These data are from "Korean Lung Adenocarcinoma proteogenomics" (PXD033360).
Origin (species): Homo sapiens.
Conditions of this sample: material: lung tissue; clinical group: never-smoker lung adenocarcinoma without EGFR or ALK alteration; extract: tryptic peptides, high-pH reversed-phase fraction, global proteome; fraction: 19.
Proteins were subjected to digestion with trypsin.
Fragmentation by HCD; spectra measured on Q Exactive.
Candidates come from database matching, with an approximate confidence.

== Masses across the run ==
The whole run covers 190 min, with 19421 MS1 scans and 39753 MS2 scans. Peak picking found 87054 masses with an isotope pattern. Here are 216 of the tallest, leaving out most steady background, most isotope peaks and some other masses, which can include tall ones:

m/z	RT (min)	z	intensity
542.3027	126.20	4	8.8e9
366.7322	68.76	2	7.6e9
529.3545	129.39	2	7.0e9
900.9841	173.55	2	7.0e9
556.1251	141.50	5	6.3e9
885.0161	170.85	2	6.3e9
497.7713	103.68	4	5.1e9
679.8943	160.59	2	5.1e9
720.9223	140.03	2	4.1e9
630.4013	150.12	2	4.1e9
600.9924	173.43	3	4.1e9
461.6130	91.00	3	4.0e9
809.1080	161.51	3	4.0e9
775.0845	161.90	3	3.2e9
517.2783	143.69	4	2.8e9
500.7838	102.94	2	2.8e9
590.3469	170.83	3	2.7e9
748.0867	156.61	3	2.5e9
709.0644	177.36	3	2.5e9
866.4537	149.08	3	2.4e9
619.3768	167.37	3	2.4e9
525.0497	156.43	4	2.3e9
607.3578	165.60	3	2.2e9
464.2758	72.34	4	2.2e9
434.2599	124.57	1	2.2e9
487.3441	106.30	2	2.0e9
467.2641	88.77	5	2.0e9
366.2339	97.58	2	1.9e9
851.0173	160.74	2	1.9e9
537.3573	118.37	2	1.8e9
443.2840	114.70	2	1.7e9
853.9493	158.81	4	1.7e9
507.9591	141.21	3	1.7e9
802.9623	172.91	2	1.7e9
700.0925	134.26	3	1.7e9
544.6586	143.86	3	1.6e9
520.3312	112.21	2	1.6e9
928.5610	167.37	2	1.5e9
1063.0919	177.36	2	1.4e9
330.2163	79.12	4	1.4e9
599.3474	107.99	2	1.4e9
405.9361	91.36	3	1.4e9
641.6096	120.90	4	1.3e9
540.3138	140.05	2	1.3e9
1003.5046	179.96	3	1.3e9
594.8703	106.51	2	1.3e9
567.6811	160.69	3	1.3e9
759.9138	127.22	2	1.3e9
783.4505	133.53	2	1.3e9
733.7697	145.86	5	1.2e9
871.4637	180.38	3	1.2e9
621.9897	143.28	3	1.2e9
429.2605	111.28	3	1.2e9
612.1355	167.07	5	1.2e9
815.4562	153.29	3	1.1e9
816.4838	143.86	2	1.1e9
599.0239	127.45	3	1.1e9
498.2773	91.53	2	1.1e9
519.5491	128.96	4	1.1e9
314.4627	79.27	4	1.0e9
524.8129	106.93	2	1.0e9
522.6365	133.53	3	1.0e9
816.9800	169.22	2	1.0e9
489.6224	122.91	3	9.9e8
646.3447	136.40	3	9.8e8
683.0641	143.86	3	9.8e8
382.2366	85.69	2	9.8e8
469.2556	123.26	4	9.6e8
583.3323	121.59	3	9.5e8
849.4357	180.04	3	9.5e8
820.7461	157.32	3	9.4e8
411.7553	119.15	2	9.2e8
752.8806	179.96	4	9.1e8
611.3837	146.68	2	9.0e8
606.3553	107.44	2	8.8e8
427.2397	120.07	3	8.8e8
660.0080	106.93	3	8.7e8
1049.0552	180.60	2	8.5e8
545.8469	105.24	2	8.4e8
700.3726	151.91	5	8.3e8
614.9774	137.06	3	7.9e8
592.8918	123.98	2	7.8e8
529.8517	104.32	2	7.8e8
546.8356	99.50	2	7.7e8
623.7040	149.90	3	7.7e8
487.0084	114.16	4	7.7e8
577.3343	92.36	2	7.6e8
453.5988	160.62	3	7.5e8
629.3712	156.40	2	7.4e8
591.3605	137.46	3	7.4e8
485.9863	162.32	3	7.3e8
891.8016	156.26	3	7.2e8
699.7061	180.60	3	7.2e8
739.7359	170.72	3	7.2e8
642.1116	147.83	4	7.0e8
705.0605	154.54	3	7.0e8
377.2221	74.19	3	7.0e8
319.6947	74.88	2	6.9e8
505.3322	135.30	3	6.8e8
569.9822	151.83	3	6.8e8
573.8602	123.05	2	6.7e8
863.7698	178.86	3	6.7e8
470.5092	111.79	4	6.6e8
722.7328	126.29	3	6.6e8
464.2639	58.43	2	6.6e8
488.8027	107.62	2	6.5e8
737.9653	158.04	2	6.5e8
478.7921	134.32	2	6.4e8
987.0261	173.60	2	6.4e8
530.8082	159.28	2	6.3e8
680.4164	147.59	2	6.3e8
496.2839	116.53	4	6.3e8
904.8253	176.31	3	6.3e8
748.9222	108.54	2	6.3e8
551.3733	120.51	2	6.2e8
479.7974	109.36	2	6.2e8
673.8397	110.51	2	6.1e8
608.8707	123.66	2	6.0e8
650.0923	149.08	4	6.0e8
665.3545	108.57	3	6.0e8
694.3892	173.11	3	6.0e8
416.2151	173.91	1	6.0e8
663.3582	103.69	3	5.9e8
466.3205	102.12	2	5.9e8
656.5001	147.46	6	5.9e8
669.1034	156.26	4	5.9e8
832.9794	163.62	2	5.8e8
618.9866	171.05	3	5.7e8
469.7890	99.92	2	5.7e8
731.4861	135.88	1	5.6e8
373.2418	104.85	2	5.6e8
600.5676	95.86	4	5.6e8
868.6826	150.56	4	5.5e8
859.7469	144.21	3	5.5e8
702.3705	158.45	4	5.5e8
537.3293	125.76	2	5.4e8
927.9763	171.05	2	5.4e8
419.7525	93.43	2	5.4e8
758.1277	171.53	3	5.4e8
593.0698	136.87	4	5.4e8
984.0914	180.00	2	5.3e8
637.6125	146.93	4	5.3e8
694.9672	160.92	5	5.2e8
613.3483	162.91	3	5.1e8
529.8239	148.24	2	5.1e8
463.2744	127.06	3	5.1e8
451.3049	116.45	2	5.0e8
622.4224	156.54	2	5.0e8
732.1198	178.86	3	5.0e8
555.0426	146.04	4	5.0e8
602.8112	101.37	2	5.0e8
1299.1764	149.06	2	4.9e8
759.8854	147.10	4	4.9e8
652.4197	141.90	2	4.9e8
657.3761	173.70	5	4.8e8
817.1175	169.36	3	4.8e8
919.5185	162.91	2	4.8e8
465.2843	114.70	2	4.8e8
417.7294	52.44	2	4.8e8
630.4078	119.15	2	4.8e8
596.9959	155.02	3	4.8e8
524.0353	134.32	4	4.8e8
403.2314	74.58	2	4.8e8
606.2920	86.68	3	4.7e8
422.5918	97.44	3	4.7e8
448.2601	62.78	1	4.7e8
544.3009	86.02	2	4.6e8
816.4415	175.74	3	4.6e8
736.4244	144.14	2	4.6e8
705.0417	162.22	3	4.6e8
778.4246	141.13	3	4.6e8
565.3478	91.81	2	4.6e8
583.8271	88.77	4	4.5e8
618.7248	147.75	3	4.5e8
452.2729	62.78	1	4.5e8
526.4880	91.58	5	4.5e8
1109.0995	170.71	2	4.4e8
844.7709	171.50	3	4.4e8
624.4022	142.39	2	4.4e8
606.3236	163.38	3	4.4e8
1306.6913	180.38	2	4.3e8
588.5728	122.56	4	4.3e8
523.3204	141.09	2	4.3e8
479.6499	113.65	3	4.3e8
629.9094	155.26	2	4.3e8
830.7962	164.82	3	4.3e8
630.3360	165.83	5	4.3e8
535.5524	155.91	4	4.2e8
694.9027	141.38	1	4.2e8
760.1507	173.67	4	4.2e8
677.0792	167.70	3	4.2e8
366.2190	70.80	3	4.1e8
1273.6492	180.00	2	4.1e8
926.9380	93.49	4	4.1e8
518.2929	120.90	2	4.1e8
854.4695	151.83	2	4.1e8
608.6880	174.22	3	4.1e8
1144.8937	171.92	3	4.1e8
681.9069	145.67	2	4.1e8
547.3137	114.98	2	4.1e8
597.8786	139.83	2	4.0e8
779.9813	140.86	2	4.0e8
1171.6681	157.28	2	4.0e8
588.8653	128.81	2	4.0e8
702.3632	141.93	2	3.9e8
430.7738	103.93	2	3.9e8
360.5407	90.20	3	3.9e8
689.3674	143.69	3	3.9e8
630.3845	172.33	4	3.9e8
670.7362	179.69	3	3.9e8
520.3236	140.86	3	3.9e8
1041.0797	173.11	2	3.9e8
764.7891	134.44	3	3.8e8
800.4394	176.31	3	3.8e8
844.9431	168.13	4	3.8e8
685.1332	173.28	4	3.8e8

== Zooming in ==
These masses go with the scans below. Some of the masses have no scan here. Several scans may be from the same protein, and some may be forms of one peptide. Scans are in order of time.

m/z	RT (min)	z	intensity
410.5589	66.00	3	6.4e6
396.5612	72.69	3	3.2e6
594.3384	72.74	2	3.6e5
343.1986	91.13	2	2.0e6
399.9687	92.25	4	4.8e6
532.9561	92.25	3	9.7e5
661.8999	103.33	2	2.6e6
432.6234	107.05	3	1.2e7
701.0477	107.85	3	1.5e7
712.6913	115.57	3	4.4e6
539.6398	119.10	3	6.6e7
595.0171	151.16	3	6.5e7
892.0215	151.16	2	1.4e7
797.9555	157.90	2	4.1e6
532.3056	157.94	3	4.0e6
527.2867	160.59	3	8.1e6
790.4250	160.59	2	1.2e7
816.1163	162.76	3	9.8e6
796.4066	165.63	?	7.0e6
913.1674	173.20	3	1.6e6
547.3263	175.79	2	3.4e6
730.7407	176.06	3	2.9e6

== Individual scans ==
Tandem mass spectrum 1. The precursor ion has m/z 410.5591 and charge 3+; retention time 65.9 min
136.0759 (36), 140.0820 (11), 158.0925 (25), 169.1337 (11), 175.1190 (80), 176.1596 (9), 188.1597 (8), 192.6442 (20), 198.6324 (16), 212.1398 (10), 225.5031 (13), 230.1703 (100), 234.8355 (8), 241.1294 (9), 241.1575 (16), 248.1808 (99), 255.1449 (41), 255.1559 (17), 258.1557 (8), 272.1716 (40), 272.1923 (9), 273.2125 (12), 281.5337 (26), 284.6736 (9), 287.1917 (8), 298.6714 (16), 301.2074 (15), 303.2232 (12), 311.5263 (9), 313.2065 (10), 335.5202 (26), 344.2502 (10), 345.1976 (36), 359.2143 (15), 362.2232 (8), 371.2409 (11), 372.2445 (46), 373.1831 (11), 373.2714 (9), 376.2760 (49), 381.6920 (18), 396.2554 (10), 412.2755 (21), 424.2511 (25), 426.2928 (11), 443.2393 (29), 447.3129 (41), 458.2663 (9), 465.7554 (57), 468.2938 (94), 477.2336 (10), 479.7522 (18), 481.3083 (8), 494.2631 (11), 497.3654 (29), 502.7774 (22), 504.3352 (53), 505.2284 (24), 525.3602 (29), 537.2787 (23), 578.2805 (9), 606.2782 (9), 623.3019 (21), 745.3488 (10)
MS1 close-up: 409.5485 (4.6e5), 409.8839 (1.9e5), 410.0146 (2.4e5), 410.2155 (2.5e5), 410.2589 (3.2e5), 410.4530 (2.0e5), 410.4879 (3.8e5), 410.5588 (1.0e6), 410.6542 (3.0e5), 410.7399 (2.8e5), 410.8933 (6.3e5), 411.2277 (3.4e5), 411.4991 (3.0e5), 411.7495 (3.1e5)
Sequences that fit:
* [+229.1629]-DC[+57.0215]TRPVPR [very high]
From: A disintegrin and metalloproteinase with thrombospondin motifs 4 (ADAMTS4, O75173)
Peak assignments: intact tag = 230.1703, y4 = 468.2938, y1 = 175.1190, y2-NH3 = 255.1449, y2 = 272.1716, b1 = 345.1976, y7++ = 443.2393, y1-NH3 = 158.0925, b2 = 505.2284, b6++ = 479.7522, b4++ = 381.6920, y3 = 371.2409, b4-NH3++ = 373.1831, b4-NH3 = 745.3488, a2 = 477.2336, b3 = 606.2782, a3 = 578.2805

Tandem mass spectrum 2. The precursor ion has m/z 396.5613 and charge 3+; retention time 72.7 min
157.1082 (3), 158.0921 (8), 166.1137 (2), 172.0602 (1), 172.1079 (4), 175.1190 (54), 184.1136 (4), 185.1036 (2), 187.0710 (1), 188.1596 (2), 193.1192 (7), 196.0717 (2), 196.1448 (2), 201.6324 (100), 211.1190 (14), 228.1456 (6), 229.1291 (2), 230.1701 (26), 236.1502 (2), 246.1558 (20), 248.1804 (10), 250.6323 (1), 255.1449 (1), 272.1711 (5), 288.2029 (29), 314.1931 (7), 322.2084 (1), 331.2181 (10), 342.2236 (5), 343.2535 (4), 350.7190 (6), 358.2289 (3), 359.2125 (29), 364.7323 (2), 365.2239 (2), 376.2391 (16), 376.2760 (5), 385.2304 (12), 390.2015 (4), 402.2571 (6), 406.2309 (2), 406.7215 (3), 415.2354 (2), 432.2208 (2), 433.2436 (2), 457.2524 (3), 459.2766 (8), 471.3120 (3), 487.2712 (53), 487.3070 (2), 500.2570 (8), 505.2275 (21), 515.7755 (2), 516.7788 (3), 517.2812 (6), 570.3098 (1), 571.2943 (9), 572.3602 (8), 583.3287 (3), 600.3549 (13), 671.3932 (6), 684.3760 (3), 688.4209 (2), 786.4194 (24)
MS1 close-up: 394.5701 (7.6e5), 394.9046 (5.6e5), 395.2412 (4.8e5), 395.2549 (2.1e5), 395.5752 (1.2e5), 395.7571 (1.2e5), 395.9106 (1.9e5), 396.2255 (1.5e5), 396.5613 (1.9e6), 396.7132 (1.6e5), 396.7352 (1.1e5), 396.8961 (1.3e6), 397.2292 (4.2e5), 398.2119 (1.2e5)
Sequences that fit:
* [+229.1629]-EQLADARR [very high]
From: DNA topoisomerase 1 (TOP1, P11387)
Peak assignments: y3++ = 201.6324, y1 = 175.1190, b2 = 487.2712, b1 = 359.2125, intact tag = 230.1701, b5 = 786.4194, b3 = 600.3549, y3-NH3 = 385.2304, y2 = 331.2181, y5-NH3 = 571.2943, a2 = 459.2766, a3 = 572.3602, y4-NH3 = 500.2570, y1-NH3 = 158.0921, y2-NH3 = 314.1931, y3-NH3++ = 193.1192, int AR = 228.1456, y4 = 517.2812, y3 = 402.2571, b4 = 671.3932, y6-NH3 = 684.3760, y1-H2O = 157.1082, y7-NH3++ = 406.7215, b3-NH3 = 583.3287, y7++ = 415.2354, y2++ = 166.1137, y7-H2O++ = 406.2309, y5-H2O = 570.3098, y4-NH3++ = 250.6323, int AD = 187.0710

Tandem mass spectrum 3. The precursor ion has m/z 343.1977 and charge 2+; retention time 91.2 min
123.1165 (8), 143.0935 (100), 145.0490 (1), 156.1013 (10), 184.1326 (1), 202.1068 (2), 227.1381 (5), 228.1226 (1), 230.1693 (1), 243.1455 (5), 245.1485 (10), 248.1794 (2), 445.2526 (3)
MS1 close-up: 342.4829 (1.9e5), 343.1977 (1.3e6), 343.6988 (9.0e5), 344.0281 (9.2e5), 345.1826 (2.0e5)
Sequences that fit: unassigned

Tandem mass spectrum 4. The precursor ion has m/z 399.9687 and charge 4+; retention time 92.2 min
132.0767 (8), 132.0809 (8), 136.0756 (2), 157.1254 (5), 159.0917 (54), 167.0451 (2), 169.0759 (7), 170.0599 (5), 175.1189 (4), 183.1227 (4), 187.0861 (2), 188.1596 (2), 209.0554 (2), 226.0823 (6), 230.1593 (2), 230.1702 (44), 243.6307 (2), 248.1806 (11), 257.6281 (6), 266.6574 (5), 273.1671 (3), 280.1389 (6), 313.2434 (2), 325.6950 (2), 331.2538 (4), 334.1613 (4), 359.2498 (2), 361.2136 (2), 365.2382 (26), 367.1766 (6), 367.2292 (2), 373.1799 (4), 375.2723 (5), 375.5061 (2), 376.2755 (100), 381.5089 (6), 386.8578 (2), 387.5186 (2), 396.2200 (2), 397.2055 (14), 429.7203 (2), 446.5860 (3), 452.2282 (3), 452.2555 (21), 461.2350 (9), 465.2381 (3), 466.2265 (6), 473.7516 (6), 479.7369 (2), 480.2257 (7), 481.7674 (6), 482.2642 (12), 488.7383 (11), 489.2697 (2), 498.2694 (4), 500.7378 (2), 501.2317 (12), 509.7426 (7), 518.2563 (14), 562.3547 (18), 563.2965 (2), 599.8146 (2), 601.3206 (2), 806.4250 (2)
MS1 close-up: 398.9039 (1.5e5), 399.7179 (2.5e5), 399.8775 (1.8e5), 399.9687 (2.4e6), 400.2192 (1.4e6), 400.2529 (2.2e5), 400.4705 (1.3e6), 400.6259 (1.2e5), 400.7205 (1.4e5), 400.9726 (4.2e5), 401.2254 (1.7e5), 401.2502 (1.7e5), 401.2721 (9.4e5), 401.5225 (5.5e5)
Sequences that fit:
* [+229.1629]-NQYREDWK[+229.1629] [very high]
From: DNA topoisomerase 1 (TOP1, P11387)
Peak assignments: y1 = 376.2755, imm W = 159.0917, intact tag = 230.1702, y2 = 562.3547, b6++ = 518.2563, b6-NH3++ = 509.7426, y5++ = 481.7674, b5-NH3++ = 452.2282, y2-NH3++ = 273.1671, y1-NH3 = 359.2498, b4++ = 396.2200, y4 = 806.4250, y6++ = 563.2965, imm Y = 136.0756

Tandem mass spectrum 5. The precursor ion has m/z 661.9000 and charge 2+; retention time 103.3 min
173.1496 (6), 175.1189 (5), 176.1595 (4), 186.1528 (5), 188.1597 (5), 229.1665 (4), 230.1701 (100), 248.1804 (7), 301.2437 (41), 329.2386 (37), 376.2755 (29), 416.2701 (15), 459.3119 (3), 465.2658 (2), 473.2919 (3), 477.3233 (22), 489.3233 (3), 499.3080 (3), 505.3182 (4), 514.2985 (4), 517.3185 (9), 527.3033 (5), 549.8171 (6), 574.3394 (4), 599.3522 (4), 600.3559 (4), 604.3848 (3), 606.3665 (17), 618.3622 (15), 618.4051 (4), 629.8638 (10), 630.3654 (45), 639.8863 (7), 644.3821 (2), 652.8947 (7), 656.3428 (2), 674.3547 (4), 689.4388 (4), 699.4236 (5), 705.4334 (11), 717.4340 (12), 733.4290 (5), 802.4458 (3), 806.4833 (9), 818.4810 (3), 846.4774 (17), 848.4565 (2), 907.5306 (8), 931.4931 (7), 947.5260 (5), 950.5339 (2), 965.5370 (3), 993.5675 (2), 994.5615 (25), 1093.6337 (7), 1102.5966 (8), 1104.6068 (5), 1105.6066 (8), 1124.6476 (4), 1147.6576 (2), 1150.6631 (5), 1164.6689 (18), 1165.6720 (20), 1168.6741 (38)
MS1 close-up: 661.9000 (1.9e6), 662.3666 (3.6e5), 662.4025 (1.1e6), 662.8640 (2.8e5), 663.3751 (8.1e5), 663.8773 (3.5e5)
Sequences that fit:
* [+229.1629]-VSTTVETK[+229.1629] [very high]
From: Rab GDP dissociation inhibitor beta (GDI2, P50395)
Peak assignments: intact tag = 230.1701, a1 = 301.2437, b1 = 329.2386, y1 = 376.2755, y7 = 994.5615, y2 = 477.3233, b6 = 846.4774, y3 = 606.3665, b4 = 618.3622, b2 = 416.2701, b5 = 717.4340, y4 = 705.4334, b3 = 517.3185, y5 = 806.4833, y6 = 907.5306, prec-H2O++ = 652.8947, b7 = 947.5260, b5-H2O = 699.4236, b4-H2O = 600.3559, a5 = 689.4388, b3-H2O = 499.3080, a6 = 818.4810, a3 = 489.3233, y2-H2O = 459.3119

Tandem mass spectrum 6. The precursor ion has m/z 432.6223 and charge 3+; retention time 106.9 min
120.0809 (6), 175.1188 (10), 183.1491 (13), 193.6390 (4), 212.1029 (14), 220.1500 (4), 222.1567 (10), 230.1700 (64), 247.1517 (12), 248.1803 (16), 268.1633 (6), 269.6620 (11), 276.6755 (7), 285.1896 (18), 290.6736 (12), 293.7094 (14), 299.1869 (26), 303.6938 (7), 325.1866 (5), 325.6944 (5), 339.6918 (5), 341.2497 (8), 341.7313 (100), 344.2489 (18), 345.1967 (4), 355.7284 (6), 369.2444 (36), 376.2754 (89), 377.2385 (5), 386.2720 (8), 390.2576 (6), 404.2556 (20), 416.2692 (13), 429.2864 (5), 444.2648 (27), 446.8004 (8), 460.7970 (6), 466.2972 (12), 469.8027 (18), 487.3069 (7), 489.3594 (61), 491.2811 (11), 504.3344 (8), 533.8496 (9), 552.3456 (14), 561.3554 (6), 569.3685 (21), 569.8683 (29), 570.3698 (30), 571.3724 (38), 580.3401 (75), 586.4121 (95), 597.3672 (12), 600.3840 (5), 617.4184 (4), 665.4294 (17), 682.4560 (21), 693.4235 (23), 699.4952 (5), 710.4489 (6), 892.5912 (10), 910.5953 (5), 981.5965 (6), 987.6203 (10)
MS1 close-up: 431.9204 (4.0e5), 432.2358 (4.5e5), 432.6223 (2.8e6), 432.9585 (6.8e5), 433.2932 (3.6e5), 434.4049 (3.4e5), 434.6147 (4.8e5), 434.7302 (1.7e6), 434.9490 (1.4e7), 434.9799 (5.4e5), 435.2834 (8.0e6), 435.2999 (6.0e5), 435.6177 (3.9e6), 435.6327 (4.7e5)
Sequences that fit:
* [+229.1629]-RPNLPLK[+229.1629] [very high]
From: Metastasis-associated protein MTA2 (MTA2, O94776)
Peak assignments: y3 = 586.4121, y1 = 376.2754, b3-NH3 = 580.3401, intact tag = 230.1700, y2 = 489.3594, b3++ = 299.1869, b4-NH3 = 693.4235, a4 = 682.4560, a3 = 569.3685, b5++ = 404.2556, int PN = 212.1029, y3++ = 293.7094, b3-NH3++ = 290.6736, b2-NH3 = 466.2972, b3 = 597.3672, b1 = 386.2720, b6++ = 460.7970, b4 = 710.4489, b4++ = 355.7284, y6 = 910.5953, int PNL = 325.1866, y4 = 699.4952, b1++ = 193.6390

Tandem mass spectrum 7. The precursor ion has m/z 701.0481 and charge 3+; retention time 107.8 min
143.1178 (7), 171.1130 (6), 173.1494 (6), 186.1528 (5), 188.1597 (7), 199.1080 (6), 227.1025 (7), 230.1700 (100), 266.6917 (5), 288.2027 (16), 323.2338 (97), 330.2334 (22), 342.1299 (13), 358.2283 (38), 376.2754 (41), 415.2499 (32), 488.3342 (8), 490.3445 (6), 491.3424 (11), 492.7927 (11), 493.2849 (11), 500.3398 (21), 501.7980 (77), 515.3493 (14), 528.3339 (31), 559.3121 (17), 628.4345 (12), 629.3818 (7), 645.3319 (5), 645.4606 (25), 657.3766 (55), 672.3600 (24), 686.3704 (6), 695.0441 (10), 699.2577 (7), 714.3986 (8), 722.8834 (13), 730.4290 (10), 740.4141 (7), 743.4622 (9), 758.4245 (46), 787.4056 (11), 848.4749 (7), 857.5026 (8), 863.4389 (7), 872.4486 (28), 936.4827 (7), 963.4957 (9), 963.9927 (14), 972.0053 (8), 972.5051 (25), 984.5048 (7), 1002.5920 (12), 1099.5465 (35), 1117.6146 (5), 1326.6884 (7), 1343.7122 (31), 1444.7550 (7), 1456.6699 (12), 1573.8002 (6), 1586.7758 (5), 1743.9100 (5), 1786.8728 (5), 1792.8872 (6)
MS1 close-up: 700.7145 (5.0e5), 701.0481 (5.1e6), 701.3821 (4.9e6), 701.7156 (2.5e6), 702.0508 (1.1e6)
Sequences that fit:
* [+229.1629]-QGIETPEDQNDLRK[+229.1629] [very high]
From: Splicing factor 1 (SF1, Q15637)
Peak assignments: intact tag = 230.1700, y3++ = 323.2338, y6++ = 501.7980, b4 = 657.3766, b5 = 758.4245, y1 = 376.2754, b1 = 358.2283, b8 = 1099.5465, b2 = 415.2499, y9 = 1343.7122, b3 = 528.3339, y13++ = 872.4486, y3 = 645.4606, y9++ = 672.3600, a1 = 330.2334, a3 = 500.3398, y7++ = 559.3121, y2-NH3 = 515.3493, y10++ = 722.8834, int PED = 342.1299, b11 = 1456.6699, y3-NH3 = 628.4345, y6 = 1002.5920, y6-H2O++ = 492.7927, y6-NH3++ = 493.2849, y11++ = 787.4056, prec-H2O+++ = 695.0441, a5 = 730.4290, y4-NH3 = 743.4622, y5-NH3 = 857.5026, y9-NH3 = 1326.6884, b5-H2O = 740.4141, a4 = 629.3818, int PE = 227.1025, int PEDQND = 699.2577, int GI-CO = 143.1178, b13++ = 863.4389, y10 = 1444.7550, int TP = 199.1080, int GI = 171.1130, y11 = 1573.8002, y7 = 1117.6146, y2++ = 266.6917, y13 = 1743.9100

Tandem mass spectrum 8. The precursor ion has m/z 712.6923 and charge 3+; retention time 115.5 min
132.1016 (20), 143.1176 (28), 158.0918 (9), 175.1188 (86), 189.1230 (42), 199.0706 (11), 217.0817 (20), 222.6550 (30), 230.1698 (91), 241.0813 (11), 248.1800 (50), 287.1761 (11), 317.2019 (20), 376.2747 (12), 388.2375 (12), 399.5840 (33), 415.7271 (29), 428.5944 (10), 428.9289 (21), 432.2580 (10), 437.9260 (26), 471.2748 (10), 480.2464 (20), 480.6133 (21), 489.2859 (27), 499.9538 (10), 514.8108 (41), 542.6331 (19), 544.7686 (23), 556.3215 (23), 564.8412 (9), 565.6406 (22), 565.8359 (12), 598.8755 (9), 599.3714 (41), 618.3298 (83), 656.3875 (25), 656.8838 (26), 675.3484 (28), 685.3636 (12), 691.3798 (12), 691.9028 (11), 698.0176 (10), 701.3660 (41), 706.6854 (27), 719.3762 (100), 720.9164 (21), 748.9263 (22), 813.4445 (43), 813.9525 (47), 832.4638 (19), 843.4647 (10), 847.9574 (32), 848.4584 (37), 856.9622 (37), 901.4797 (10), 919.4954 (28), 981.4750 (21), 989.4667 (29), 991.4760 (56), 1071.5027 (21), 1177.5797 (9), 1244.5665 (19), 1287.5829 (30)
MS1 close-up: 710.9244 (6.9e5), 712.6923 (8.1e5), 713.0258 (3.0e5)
Sequences that fit:
* [+229.1629]-SATETLSEEEQEELRR [very high]
From: Tumor protein D52 (TPD52, P55327)
Peak assignments: b5 = 719.3762, intact tag = 230.1698, y1 = 175.1188, b4 = 618.3298, b5-H2O = 701.3660, y3++ = 222.6550, y10-NH3 = 1287.5829, y6++ = 415.7271, b7 = 919.4954, b3 = 489.2859, prec-H2O+++ = 706.6854, y4-NH3 = 556.3215, y8++ = 544.7686, y8-NH3 = 1071.5027, b15++ = 981.4750, y7++ = 480.2464, int SE = 217.0817, b1 = 317.2019, b6 = 832.4638, b2 = 388.2375, a5 = 691.3798, y5-NH3 = 685.3636, int SE-H2O = 199.0706, y4++ = 287.1761, b7-H2O = 901.4797, b3-H2O = 471.2748, b9 = 1177.5797, y1-NH3 = 158.0918

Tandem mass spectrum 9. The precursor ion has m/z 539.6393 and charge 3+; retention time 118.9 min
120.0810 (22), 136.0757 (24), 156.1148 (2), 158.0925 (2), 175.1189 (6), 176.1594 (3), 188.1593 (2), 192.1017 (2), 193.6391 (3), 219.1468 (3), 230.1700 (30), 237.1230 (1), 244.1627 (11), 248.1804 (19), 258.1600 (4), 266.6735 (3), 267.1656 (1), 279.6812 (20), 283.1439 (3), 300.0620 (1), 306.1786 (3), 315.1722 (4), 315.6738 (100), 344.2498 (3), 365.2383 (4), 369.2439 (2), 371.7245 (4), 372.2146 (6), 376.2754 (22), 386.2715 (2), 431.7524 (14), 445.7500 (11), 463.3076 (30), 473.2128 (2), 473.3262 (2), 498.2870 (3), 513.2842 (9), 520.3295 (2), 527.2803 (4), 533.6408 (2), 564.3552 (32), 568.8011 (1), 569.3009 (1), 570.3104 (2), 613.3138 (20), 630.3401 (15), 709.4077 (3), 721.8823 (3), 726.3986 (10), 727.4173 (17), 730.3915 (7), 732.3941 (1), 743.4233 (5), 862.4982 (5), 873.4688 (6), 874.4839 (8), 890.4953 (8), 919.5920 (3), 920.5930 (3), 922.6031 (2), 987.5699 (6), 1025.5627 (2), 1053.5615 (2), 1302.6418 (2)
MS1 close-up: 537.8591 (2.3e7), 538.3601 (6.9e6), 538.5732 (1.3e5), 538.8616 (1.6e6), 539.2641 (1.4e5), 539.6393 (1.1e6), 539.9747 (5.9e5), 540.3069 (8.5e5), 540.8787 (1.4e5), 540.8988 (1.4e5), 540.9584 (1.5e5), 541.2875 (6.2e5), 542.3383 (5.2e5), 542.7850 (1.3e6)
Sequences that fit:
* [+229.1629]-REDIFYTSK[+229.1629] [very high]
From: Aldo-keto reductase family 1 member C1 (AKR1C1, Q04828) (or a close relative)
Peak assignments: b3++ = 315.6738, y3 = 564.3552, y2 = 463.3076, intact tag = 230.1700, imm Y = 136.0757, y1 = 376.2754, imm F = 120.0810, b3-NH3 = 613.3138, y4 = 727.4173, b3 = 630.3401, b5++ = 445.7500, b4-NH3 = 726.3986, y5 = 874.4839, b5 = 890.4953, b4++ = 372.2146, y6 = 987.5699, b5-NH3 = 873.4688, b4 = 743.4233, a5 = 862.4982, b2++ = 258.1600, b6++ = 527.2803, b1++ = 193.6391, b2-NH3 = 498.2870, y4-H2O = 709.4077, prec-H2O+++ = 533.6408, a6 = 1025.5627, b6 = 1053.5615, b1 = 386.2715, b7-H2O++ iso1 = 569.3009, b7-H2O++ = 568.8011

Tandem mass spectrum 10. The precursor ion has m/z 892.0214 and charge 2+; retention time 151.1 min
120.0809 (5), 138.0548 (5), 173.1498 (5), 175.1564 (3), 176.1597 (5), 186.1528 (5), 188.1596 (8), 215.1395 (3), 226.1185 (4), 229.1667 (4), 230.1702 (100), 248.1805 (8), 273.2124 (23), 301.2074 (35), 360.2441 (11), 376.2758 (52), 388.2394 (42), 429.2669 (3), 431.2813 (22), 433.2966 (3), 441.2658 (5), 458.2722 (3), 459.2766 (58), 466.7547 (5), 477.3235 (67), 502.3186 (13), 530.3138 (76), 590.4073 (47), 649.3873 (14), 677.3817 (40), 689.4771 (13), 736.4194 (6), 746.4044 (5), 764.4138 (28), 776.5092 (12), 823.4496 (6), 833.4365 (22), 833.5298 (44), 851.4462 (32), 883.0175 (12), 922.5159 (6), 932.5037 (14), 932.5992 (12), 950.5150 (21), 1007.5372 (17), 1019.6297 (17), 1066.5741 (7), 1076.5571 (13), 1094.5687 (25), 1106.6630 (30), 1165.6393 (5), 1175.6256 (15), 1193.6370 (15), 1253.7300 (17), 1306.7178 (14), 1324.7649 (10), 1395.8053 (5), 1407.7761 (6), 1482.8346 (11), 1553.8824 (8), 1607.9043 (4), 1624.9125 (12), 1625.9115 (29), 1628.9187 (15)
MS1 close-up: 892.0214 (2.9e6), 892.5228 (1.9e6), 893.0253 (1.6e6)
Sequences that fit:
* [+229.1629]-ASAAFSSVGSVITK[+229.1629] [very high]
From: Tumor protein D52 (TPD52, P55327)
Peak assignments: intact tag = 230.1702, b4 = 530.3138, y2 = 477.3235, b3 = 459.2766, y1 = 376.2758, y3 = 590.4073, y6 = 833.5298, b2 = 388.2394, b5 = 677.3817, b1 = 301.2074, b7 = 851.4462, y9 = 1106.6630, b6 = 764.4138, b10 = 1094.5687, a1 = 273.2124, b7-H2O = 833.4365, a3 = 431.2813, b8 = 950.5150, b9 = 1007.5372, y10 = 1253.7300, y8 = 1019.6297, b11 = 1193.6370, b11-H2O = 1175.6256, b8-H2O = 932.5037, b12 = 1306.7178, a5 = 649.3873, a4 = 502.3186, y4 = 689.4771, b10-H2O = 1076.5571, prec-H2O++ = 883.0175, y7 = 932.5992, y5 = 776.5092, a2 = 360.2441, y13 = 1482.8346, y11 = 1324.7649, a10 = 1066.5741, a8 = 922.5159, a7 = 823.4496, a6 = 736.4194, b13 = 1407.7761, imm F = 120.0809, y12 = 1395.8053, b6-H2O = 746.4044, b3-H2O = 441.2658, a11 = 1165.6393, int IT = 215.1395

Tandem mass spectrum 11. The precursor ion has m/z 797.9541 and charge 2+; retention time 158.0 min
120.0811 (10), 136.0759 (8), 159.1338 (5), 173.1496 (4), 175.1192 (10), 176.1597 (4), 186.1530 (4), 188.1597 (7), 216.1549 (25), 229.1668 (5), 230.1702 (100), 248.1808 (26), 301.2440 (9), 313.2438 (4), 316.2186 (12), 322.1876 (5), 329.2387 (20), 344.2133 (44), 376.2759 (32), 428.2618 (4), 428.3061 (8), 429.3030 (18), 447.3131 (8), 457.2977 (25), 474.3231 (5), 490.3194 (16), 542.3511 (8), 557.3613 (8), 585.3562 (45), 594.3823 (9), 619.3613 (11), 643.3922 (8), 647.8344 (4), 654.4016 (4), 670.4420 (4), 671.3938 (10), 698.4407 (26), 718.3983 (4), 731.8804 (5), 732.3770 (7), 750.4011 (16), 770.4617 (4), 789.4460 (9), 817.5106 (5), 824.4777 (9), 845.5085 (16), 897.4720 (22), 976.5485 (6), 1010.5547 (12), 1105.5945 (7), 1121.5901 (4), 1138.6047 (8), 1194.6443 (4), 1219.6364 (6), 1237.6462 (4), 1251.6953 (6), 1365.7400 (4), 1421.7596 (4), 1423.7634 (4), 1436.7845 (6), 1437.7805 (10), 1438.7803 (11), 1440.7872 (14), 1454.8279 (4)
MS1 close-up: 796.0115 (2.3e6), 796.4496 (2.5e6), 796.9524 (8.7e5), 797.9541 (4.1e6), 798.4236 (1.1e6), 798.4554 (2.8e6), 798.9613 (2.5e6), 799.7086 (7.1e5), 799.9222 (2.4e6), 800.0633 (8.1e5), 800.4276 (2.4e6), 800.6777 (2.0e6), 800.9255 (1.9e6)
Sequences that fit:
* [+229.1629]-NLQLFMENK[+229.1629] [very high]
From: DNA topoisomerase 1 (TOP1, P11387) (or a close relative)
Peak assignments: intact tag = 230.1702, b3 = 585.3562, b1 = 344.2133, y1 = 376.2759, b4 = 698.4407, b2 = 457.2977, y5 = 897.4720, a2 = 429.3030, y2 = 490.3194, y4 = 750.4011, b5 = 845.5085, y6 = 1010.5547, a1 = 316.2186, y3 = 619.3613, imm F = 120.0811, prec-NH3++ = 789.4460, y7 = 1138.6047, a3 = 557.3613, b7 = 1105.5945, b6 = 976.5485, y8 = 1251.6953, b8 = 1219.6364, a5 = 817.5106, a4 = 670.4420, y7-NH3 = 1121.5901

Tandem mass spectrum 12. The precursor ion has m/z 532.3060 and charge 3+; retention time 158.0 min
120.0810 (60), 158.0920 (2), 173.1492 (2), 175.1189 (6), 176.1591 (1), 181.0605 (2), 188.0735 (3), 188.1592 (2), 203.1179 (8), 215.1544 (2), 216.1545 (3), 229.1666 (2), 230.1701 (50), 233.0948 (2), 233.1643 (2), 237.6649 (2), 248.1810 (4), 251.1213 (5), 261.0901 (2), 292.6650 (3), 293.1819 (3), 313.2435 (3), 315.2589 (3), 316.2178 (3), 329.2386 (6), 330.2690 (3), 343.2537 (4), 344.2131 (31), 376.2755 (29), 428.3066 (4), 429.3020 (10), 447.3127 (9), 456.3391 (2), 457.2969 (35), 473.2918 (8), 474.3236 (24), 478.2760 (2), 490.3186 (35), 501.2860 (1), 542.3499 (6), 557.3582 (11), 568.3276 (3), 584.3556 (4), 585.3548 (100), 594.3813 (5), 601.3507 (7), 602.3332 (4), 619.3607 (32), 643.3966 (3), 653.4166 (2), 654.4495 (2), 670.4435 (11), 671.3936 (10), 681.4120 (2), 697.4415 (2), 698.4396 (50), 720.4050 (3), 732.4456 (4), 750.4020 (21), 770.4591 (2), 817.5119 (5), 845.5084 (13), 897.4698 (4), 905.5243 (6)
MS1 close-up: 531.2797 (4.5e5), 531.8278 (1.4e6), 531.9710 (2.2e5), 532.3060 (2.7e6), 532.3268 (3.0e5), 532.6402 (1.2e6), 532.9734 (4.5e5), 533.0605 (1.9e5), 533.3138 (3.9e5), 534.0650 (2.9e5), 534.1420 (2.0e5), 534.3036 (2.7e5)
The same neutral mass as scan 11, at another charge and at about the same time. Recurring here: scan 11's b3, b4, b5, y1, y2, y3, y4 and y5.
Sequences that fit:
* [+229.1629]-NLQLFMENK[+229.1629] [very high]
From: DNA topoisomerase 1 (TOP1, P11387) (or a close relative)
Peak assignments: b3 = 585.3548, imm F = 120.0810, intact tag = 230.1701, b4 = 698.4396, y2 = 490.3186, b2 = 457.2969, y3 = 619.3607, b1 = 344.2131, y1 = 376.2755, y4 = 750.4020, b5 = 845.5084, a3 = 557.3582, a4 = 670.4435, a2 = 429.3020, y2-NH3 = 473.2918, y3-H2O = 601.3507, a5 = 817.5119, y5 = 897.4698, y3-NH3 = 602.3332, a1 = 316.2178, b3-NH3 = 568.3276, int ME = 261.0901, int ME-CO = 233.0948, b4-NH3 = 681.4120

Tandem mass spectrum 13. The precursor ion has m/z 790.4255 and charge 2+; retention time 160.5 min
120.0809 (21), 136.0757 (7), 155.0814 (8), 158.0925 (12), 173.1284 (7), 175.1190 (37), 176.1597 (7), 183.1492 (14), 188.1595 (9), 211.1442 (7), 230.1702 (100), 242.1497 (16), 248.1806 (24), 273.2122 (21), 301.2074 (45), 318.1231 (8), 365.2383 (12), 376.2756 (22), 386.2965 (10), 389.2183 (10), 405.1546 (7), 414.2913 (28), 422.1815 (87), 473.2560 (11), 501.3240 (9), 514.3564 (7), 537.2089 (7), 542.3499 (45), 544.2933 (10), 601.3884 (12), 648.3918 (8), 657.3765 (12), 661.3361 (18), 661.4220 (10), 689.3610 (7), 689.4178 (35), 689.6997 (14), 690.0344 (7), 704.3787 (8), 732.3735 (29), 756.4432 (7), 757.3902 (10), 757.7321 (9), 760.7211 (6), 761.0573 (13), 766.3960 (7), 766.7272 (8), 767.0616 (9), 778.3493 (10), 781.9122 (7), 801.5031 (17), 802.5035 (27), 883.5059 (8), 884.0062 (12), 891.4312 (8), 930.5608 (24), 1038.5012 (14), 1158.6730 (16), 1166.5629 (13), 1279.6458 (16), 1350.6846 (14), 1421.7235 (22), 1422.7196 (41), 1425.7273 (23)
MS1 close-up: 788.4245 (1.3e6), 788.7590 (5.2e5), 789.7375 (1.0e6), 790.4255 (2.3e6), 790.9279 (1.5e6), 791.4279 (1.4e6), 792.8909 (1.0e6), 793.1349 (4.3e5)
Sequences that fit:
* [+229.1629]-ALQFLQIDSC[+57.0215]R [very high]
From: Mitochondrial enolase superfamily member 1 (ENOSF1, Q7L5Y1)
Peak assignments: intact tag = 230.1702, y3 = 422.1815, b1 = 301.2074, b3 = 542.3499, y1 = 175.1190, b4 = 689.4178, b2 = 414.2913, b5 = 802.5035, b6 = 930.5608, imm F = 120.0809, a1 = 273.2122, b8 = 1158.6730, y10 = 1279.6458, int LQ = 242.1497, y8 = 1038.5012, y9 = 1166.5629, y1-NH3 = 158.0925, int LQF = 389.2183, y6 = 778.3493, a2 = 386.2965, a4 = 661.4220, y7 = 891.4312, y2-NH3 = 318.1231, y3-NH3 = 405.1546, a3 = 514.3564, y4 = 537.2089, prec-NH3++ = 781.9122

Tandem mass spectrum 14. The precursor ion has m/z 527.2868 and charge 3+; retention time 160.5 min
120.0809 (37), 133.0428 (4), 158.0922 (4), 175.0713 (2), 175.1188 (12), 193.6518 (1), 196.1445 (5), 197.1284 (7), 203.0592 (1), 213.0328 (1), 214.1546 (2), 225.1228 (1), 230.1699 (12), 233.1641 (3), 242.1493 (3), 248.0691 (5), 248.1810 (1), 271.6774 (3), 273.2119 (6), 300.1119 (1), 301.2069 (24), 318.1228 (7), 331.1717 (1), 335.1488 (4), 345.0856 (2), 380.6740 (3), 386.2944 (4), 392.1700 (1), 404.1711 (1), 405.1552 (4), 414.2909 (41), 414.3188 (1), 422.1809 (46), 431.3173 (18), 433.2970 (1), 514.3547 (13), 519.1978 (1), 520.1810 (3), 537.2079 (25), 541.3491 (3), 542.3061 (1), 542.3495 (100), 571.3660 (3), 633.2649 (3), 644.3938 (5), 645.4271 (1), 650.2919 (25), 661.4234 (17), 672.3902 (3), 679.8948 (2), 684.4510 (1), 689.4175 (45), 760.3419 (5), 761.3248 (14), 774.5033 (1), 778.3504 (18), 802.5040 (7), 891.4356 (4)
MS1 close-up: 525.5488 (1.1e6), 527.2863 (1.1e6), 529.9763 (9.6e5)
The same neutral mass as scan 13, in a different charge state and at about the same time. Shared peaks include scan 13's b3, b4, b5, y1, y3, y4, y6 and y7.
Sequences that fit:
* [+229.1629]-ALQFLQIDSC[+57.0215]R [very high]
From: Mitochondrial enolase superfamily member 1 (ENOSF1, Q7L5Y1)
Peak assignments: b3 = 542.3495, y3 = 422.1809, b4 = 689.4175, b2 = 414.2909, imm F = 120.0809, y4 = 537.2079, y5 = 650.2919, b1 = 301.2069, y6 = 778.3504, a4 = 661.4234, y6-NH3 = 761.3248, a3 = 514.3547, y1 = 175.1188, intact tag = 230.1699, y2-NH3 = 318.1228, b5 = 802.5040, a1 = 273.2119, y6-H2O = 760.3419, int SC[+57.0215] = 248.0691, y1-NH3 = 158.0922, a2 = 386.2944, imm C(cam) = 133.0428, y3-NH3 = 405.1552, y2 = 335.1488, y7 = 891.4356, y4-NH3 = 520.1810, y6-H2O++ = 380.6740, int LQ = 242.1493, b4-NH3 = 672.3902, y5-NH3 = 633.2649, int LQ-CO = 214.1546, y4-H2O = 519.1978, a5 = 774.5033, y3-H2O = 404.1711

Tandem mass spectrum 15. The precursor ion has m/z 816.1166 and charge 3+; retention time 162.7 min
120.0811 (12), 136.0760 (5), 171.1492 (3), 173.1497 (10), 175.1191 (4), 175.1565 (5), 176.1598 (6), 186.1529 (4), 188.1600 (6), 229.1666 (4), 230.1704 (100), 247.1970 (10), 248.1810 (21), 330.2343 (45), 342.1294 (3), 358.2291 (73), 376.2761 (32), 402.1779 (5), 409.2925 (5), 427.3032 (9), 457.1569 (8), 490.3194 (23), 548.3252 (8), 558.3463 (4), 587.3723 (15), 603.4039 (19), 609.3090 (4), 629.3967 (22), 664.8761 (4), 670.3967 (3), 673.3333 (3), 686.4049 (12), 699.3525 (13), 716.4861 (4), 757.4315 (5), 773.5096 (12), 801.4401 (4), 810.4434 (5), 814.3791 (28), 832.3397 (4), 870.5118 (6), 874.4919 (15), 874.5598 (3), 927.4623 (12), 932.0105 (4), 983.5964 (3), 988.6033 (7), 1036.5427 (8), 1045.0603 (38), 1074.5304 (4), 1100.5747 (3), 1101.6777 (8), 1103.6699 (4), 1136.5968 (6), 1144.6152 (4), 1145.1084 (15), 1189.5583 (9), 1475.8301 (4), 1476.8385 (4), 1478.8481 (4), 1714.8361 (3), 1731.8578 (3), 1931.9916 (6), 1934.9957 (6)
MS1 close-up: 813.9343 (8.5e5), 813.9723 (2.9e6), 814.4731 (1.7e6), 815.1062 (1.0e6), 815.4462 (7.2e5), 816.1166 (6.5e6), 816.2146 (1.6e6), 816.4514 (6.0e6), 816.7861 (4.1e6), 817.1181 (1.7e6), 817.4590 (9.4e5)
Sequences that fit:
* [+229.1629]-QPEDDLFDRLNTGILNK[+229.1629] [very high]
From: DNA topoisomerase 1 (TOP1, P11387)
Peak assignments: intact tag = 230.1704, b1 = 358.2291, a1 = 330.2343, y16++ = 1045.0603, y1 = 376.2761, b5 = 814.3791, y2 = 490.3194, y9++ = 629.3967, y3 = 603.4039, y13++ = 874.4919, b4 = 699.3525, b6 = 927.4623, y5 = 773.5096, imm F = 120.0811, b8 = 1189.5583, y8 = 1101.6777, int PEDD = 457.1569, y16-NH3++ = 1036.5427, y7 = 988.6033, prec-NH3+++ = 810.4434, y14++ = 932.0105, y4 = 716.4861, b7 = 1074.5304, y6 = 874.5598, b9++ = 673.3333, int PED = 342.1294

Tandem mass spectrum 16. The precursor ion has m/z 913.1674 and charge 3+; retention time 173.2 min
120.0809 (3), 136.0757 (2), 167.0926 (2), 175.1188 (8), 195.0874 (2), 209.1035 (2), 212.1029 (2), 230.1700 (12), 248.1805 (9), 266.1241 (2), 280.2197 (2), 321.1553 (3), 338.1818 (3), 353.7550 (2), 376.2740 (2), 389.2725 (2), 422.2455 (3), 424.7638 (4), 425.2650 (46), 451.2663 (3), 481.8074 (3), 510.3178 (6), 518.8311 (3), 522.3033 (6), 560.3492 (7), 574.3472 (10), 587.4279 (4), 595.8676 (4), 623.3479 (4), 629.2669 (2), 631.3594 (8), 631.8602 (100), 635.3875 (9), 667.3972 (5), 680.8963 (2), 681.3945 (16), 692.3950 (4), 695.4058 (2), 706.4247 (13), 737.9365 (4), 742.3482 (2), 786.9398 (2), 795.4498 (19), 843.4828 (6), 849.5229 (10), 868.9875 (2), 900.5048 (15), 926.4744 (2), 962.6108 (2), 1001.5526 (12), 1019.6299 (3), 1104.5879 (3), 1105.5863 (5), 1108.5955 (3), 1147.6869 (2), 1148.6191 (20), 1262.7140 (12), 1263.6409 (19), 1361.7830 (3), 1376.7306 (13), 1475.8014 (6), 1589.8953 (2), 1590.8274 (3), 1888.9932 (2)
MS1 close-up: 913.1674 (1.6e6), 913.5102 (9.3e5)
Sequences that fit:
* [+229.1629]-K[+229.1629]FDLGQDVIDFTGHALALYR [high]
From: Rab GDP dissociation inhibitor beta (GDI2, P50395) (or a close relative)
Peak assignments: b7++ = 631.8602, b3++ = 425.2650, y10 = 1148.6191, y11 = 1263.6409, b10++ = 795.4498, b8++ = 681.3945, y8 = 900.5048, y6 = 706.4247, y12 = 1376.7306, y9 = 1001.5526, b7 = 1262.7140, intact tag = 230.1700, b3 = 849.5229, b6++ = 574.3472, y5 = 635.3875, y1 = 175.1188, y7 = 843.4828, y13 = 1475.8014, y4 = 522.3033, b5++ = 510.3178, b1 = 587.4279, b9++ = 737.9365, b7-NH3++ = 623.3479, y14 = 1590.8274, imm F = 120.0809, b8 = 1361.7830, b4++ = 481.8074, y3 = 451.2663, y7++ = 422.2455, b5 = 1019.6299, y2-NH3 = 321.1553, y2 = 338.1818, b10 = 1589.8953, b4 = 962.6108, y17 = 1888.9932, b10-NH3++ = 786.9398, b6 = 1147.6869, int GHA = 266.1241, int GH-CO = 167.0926, imm Y = 136.0757, b11++ = 868.9875, int HA = 209.1035, int GH = 195.0874

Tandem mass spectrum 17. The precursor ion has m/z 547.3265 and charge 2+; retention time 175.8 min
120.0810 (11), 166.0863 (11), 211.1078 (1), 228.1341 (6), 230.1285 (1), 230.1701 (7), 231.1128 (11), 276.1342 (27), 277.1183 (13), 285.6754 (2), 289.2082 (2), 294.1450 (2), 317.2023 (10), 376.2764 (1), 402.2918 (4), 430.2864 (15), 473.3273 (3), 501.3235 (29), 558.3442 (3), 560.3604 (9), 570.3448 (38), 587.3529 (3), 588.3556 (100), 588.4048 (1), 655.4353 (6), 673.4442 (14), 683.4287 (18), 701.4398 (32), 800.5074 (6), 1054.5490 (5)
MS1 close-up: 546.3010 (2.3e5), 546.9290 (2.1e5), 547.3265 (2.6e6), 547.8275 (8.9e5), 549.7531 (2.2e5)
Sequences that fit:
* [+229.1629]-SLASIVQF [very high]
From: Metastasis-associated protein MTA2 (MTA2, O94776)
Peak assignments: b4 = 588.3556, b4-H2O = 570.3448, b5 = 701.4398, b3 = 501.3235, y2-H2O = 276.1342, b5-H2O = 683.4287, b2 = 430.2864, a5 = 673.4442, y2-NH3 = 277.1183, y1 = 166.0863, imm F = 120.0810, b1 = 317.2023, a4 = 560.3604, intact tag = 230.1701, b6 = 800.5074, int VQ = 228.1341, a2 = 402.2918, a3 = 473.3273, y2 = 294.1450, a1 = 289.2082

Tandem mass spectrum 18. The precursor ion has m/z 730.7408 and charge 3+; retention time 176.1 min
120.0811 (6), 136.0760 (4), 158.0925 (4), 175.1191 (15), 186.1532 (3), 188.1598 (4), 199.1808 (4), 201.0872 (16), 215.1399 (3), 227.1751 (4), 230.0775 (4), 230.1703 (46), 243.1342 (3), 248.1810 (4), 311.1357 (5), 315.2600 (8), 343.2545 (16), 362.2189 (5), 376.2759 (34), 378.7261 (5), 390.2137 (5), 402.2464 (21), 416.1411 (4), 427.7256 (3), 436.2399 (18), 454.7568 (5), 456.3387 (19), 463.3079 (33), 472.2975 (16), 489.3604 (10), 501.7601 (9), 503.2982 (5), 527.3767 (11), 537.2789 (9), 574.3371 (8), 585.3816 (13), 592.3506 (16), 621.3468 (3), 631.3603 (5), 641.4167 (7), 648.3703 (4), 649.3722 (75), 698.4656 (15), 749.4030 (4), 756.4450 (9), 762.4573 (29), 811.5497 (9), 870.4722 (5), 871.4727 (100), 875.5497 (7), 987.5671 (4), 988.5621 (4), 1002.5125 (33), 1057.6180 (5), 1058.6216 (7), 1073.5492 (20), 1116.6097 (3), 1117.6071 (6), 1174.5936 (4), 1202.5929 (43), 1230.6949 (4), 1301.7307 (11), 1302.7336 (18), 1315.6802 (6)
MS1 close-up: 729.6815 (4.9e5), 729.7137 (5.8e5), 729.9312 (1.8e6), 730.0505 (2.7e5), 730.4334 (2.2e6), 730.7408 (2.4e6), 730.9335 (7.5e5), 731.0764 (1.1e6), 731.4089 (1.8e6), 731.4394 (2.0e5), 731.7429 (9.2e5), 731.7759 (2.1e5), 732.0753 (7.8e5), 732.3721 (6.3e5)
Sequences that fit:
* [+229.1629]-LIANDDMAELLLGESK[+229.1629] [very high]
From: Tetratricopeptide repeat protein 7B (TTC7B, Q86TV6)
Peak assignments: b6 = 871.4727, y4 = 649.3722, intact tag = 230.1703, b9 = 1202.5929, y1 = 376.2759, b7 = 1002.5125, y2 = 463.3079, y5 = 762.4573, b8 = 1073.5492, b2 = 456.3387, int AE = 201.0872, y3 = 592.3506, b1 = 343.2545, b3 = 527.3767, y10-H2O = 1301.7307, b5 = 756.4450, a1 = 315.2600, y3-H2O = 574.3371, b4 = 641.4167, b10 = 1315.6802, y4-H2O = 631.3603, int LL-CO = 199.1808, a9 = 1174.5936, int ND = 230.0775, int LL = 227.1751, int ANDD = 416.1411, int EL = 243.1342, int EL-CO = 215.1399

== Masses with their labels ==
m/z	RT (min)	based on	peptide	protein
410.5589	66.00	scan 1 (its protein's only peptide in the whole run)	[+229.1629]-DC[+57.0215]TRPVPR	ADAMTS4 (rests on one peptide)
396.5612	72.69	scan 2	[+229.1629]-EQLADARR	TOP1
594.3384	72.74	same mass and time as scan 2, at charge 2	[+229.1629]-EQLADARR	TOP1
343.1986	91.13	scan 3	unlabelled	-
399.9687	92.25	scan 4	[+229.1629]-NQYREDWK[+229.1629]	TOP1
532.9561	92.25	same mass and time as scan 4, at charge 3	[+229.1629]-NQYREDWK[+229.1629]	TOP1
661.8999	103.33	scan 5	[+229.1629]-VSTTVETK[+229.1629]	GDI2
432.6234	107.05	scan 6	[+229.1629]-RPNLPLK[+229.1629]	MTA2
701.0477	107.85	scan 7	[+229.1629]-QGIETPEDQNDLRK[+229.1629]	SF1
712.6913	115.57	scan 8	[+229.1629]-SATETLSEEEQEELRR	TPD52
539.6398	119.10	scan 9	[+229.1629]-REDIFYTSK[+229.1629]	AKR1C1 (or a close relative)
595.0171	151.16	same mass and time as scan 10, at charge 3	[+229.1629]-ASAAFSSVGSVITK[+229.1629]	TPD52
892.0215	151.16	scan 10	[+229.1629]-ASAAFSSVGSVITK[+229.1629]	TPD52
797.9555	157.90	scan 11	[+229.1629]-NLQLFMENK[+229.1629]	TOP1 (or a close relative)
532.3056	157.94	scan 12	[+229.1629]-NLQLFMENK[+229.1629]	TOP1 (or a close relative)
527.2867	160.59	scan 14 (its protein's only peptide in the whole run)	[+229.1629]-ALQFLQIDSC[+57.0215]R	ENOSF1 (rests on one peptide)
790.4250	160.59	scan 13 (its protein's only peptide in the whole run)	[+229.1629]-ALQFLQIDSC[+57.0215]R	ENOSF1 (rests on one peptide)
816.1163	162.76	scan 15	[+229.1629]-QPEDDLFDRLNTGILNK[+229.1629]	TOP1
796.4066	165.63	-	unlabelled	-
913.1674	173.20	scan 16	[+229.1629]-K[+229.1629]FDLGQDVIDFTGHALALYR	GDI2 (or a close relative)
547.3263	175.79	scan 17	[+229.1629]-SLASIVQF	MTA2
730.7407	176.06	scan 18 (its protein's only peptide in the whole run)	[+229.1629]-LIANDDMAELLLGESK[+229.1629]	TTC7B (rests on one peptide)

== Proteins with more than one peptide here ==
- Scans 2, 4, 11, 12 and 15: 4 peptides of DNA topoisomerase 1 (TOP1, P11387). These scans cover residues 459-466, 550-575 and 656-663 of its 765 residues. 1 of the peptides could also come from a close relative.
- Scans 5 and 16: 2 peptides of Rab GDP dissociation inhibitor beta (GDI2, P50395). These scans cover residues 174-193 and 353-360 of its 445 residues. 1 of the peptides could also come from a close relative.
- Scans 6 and 17: 2 peptides of Metastasis-associated protein MTA2 (MTA2, O94776). These scans cover residues 299-306 and 631-637 of its 668 residues.
- Scans 8 and 10: 2 peptides of Tumor protein D52 (TPD52, P55327). These scans cover residues 66-81 and 150-163 of its 224 residues.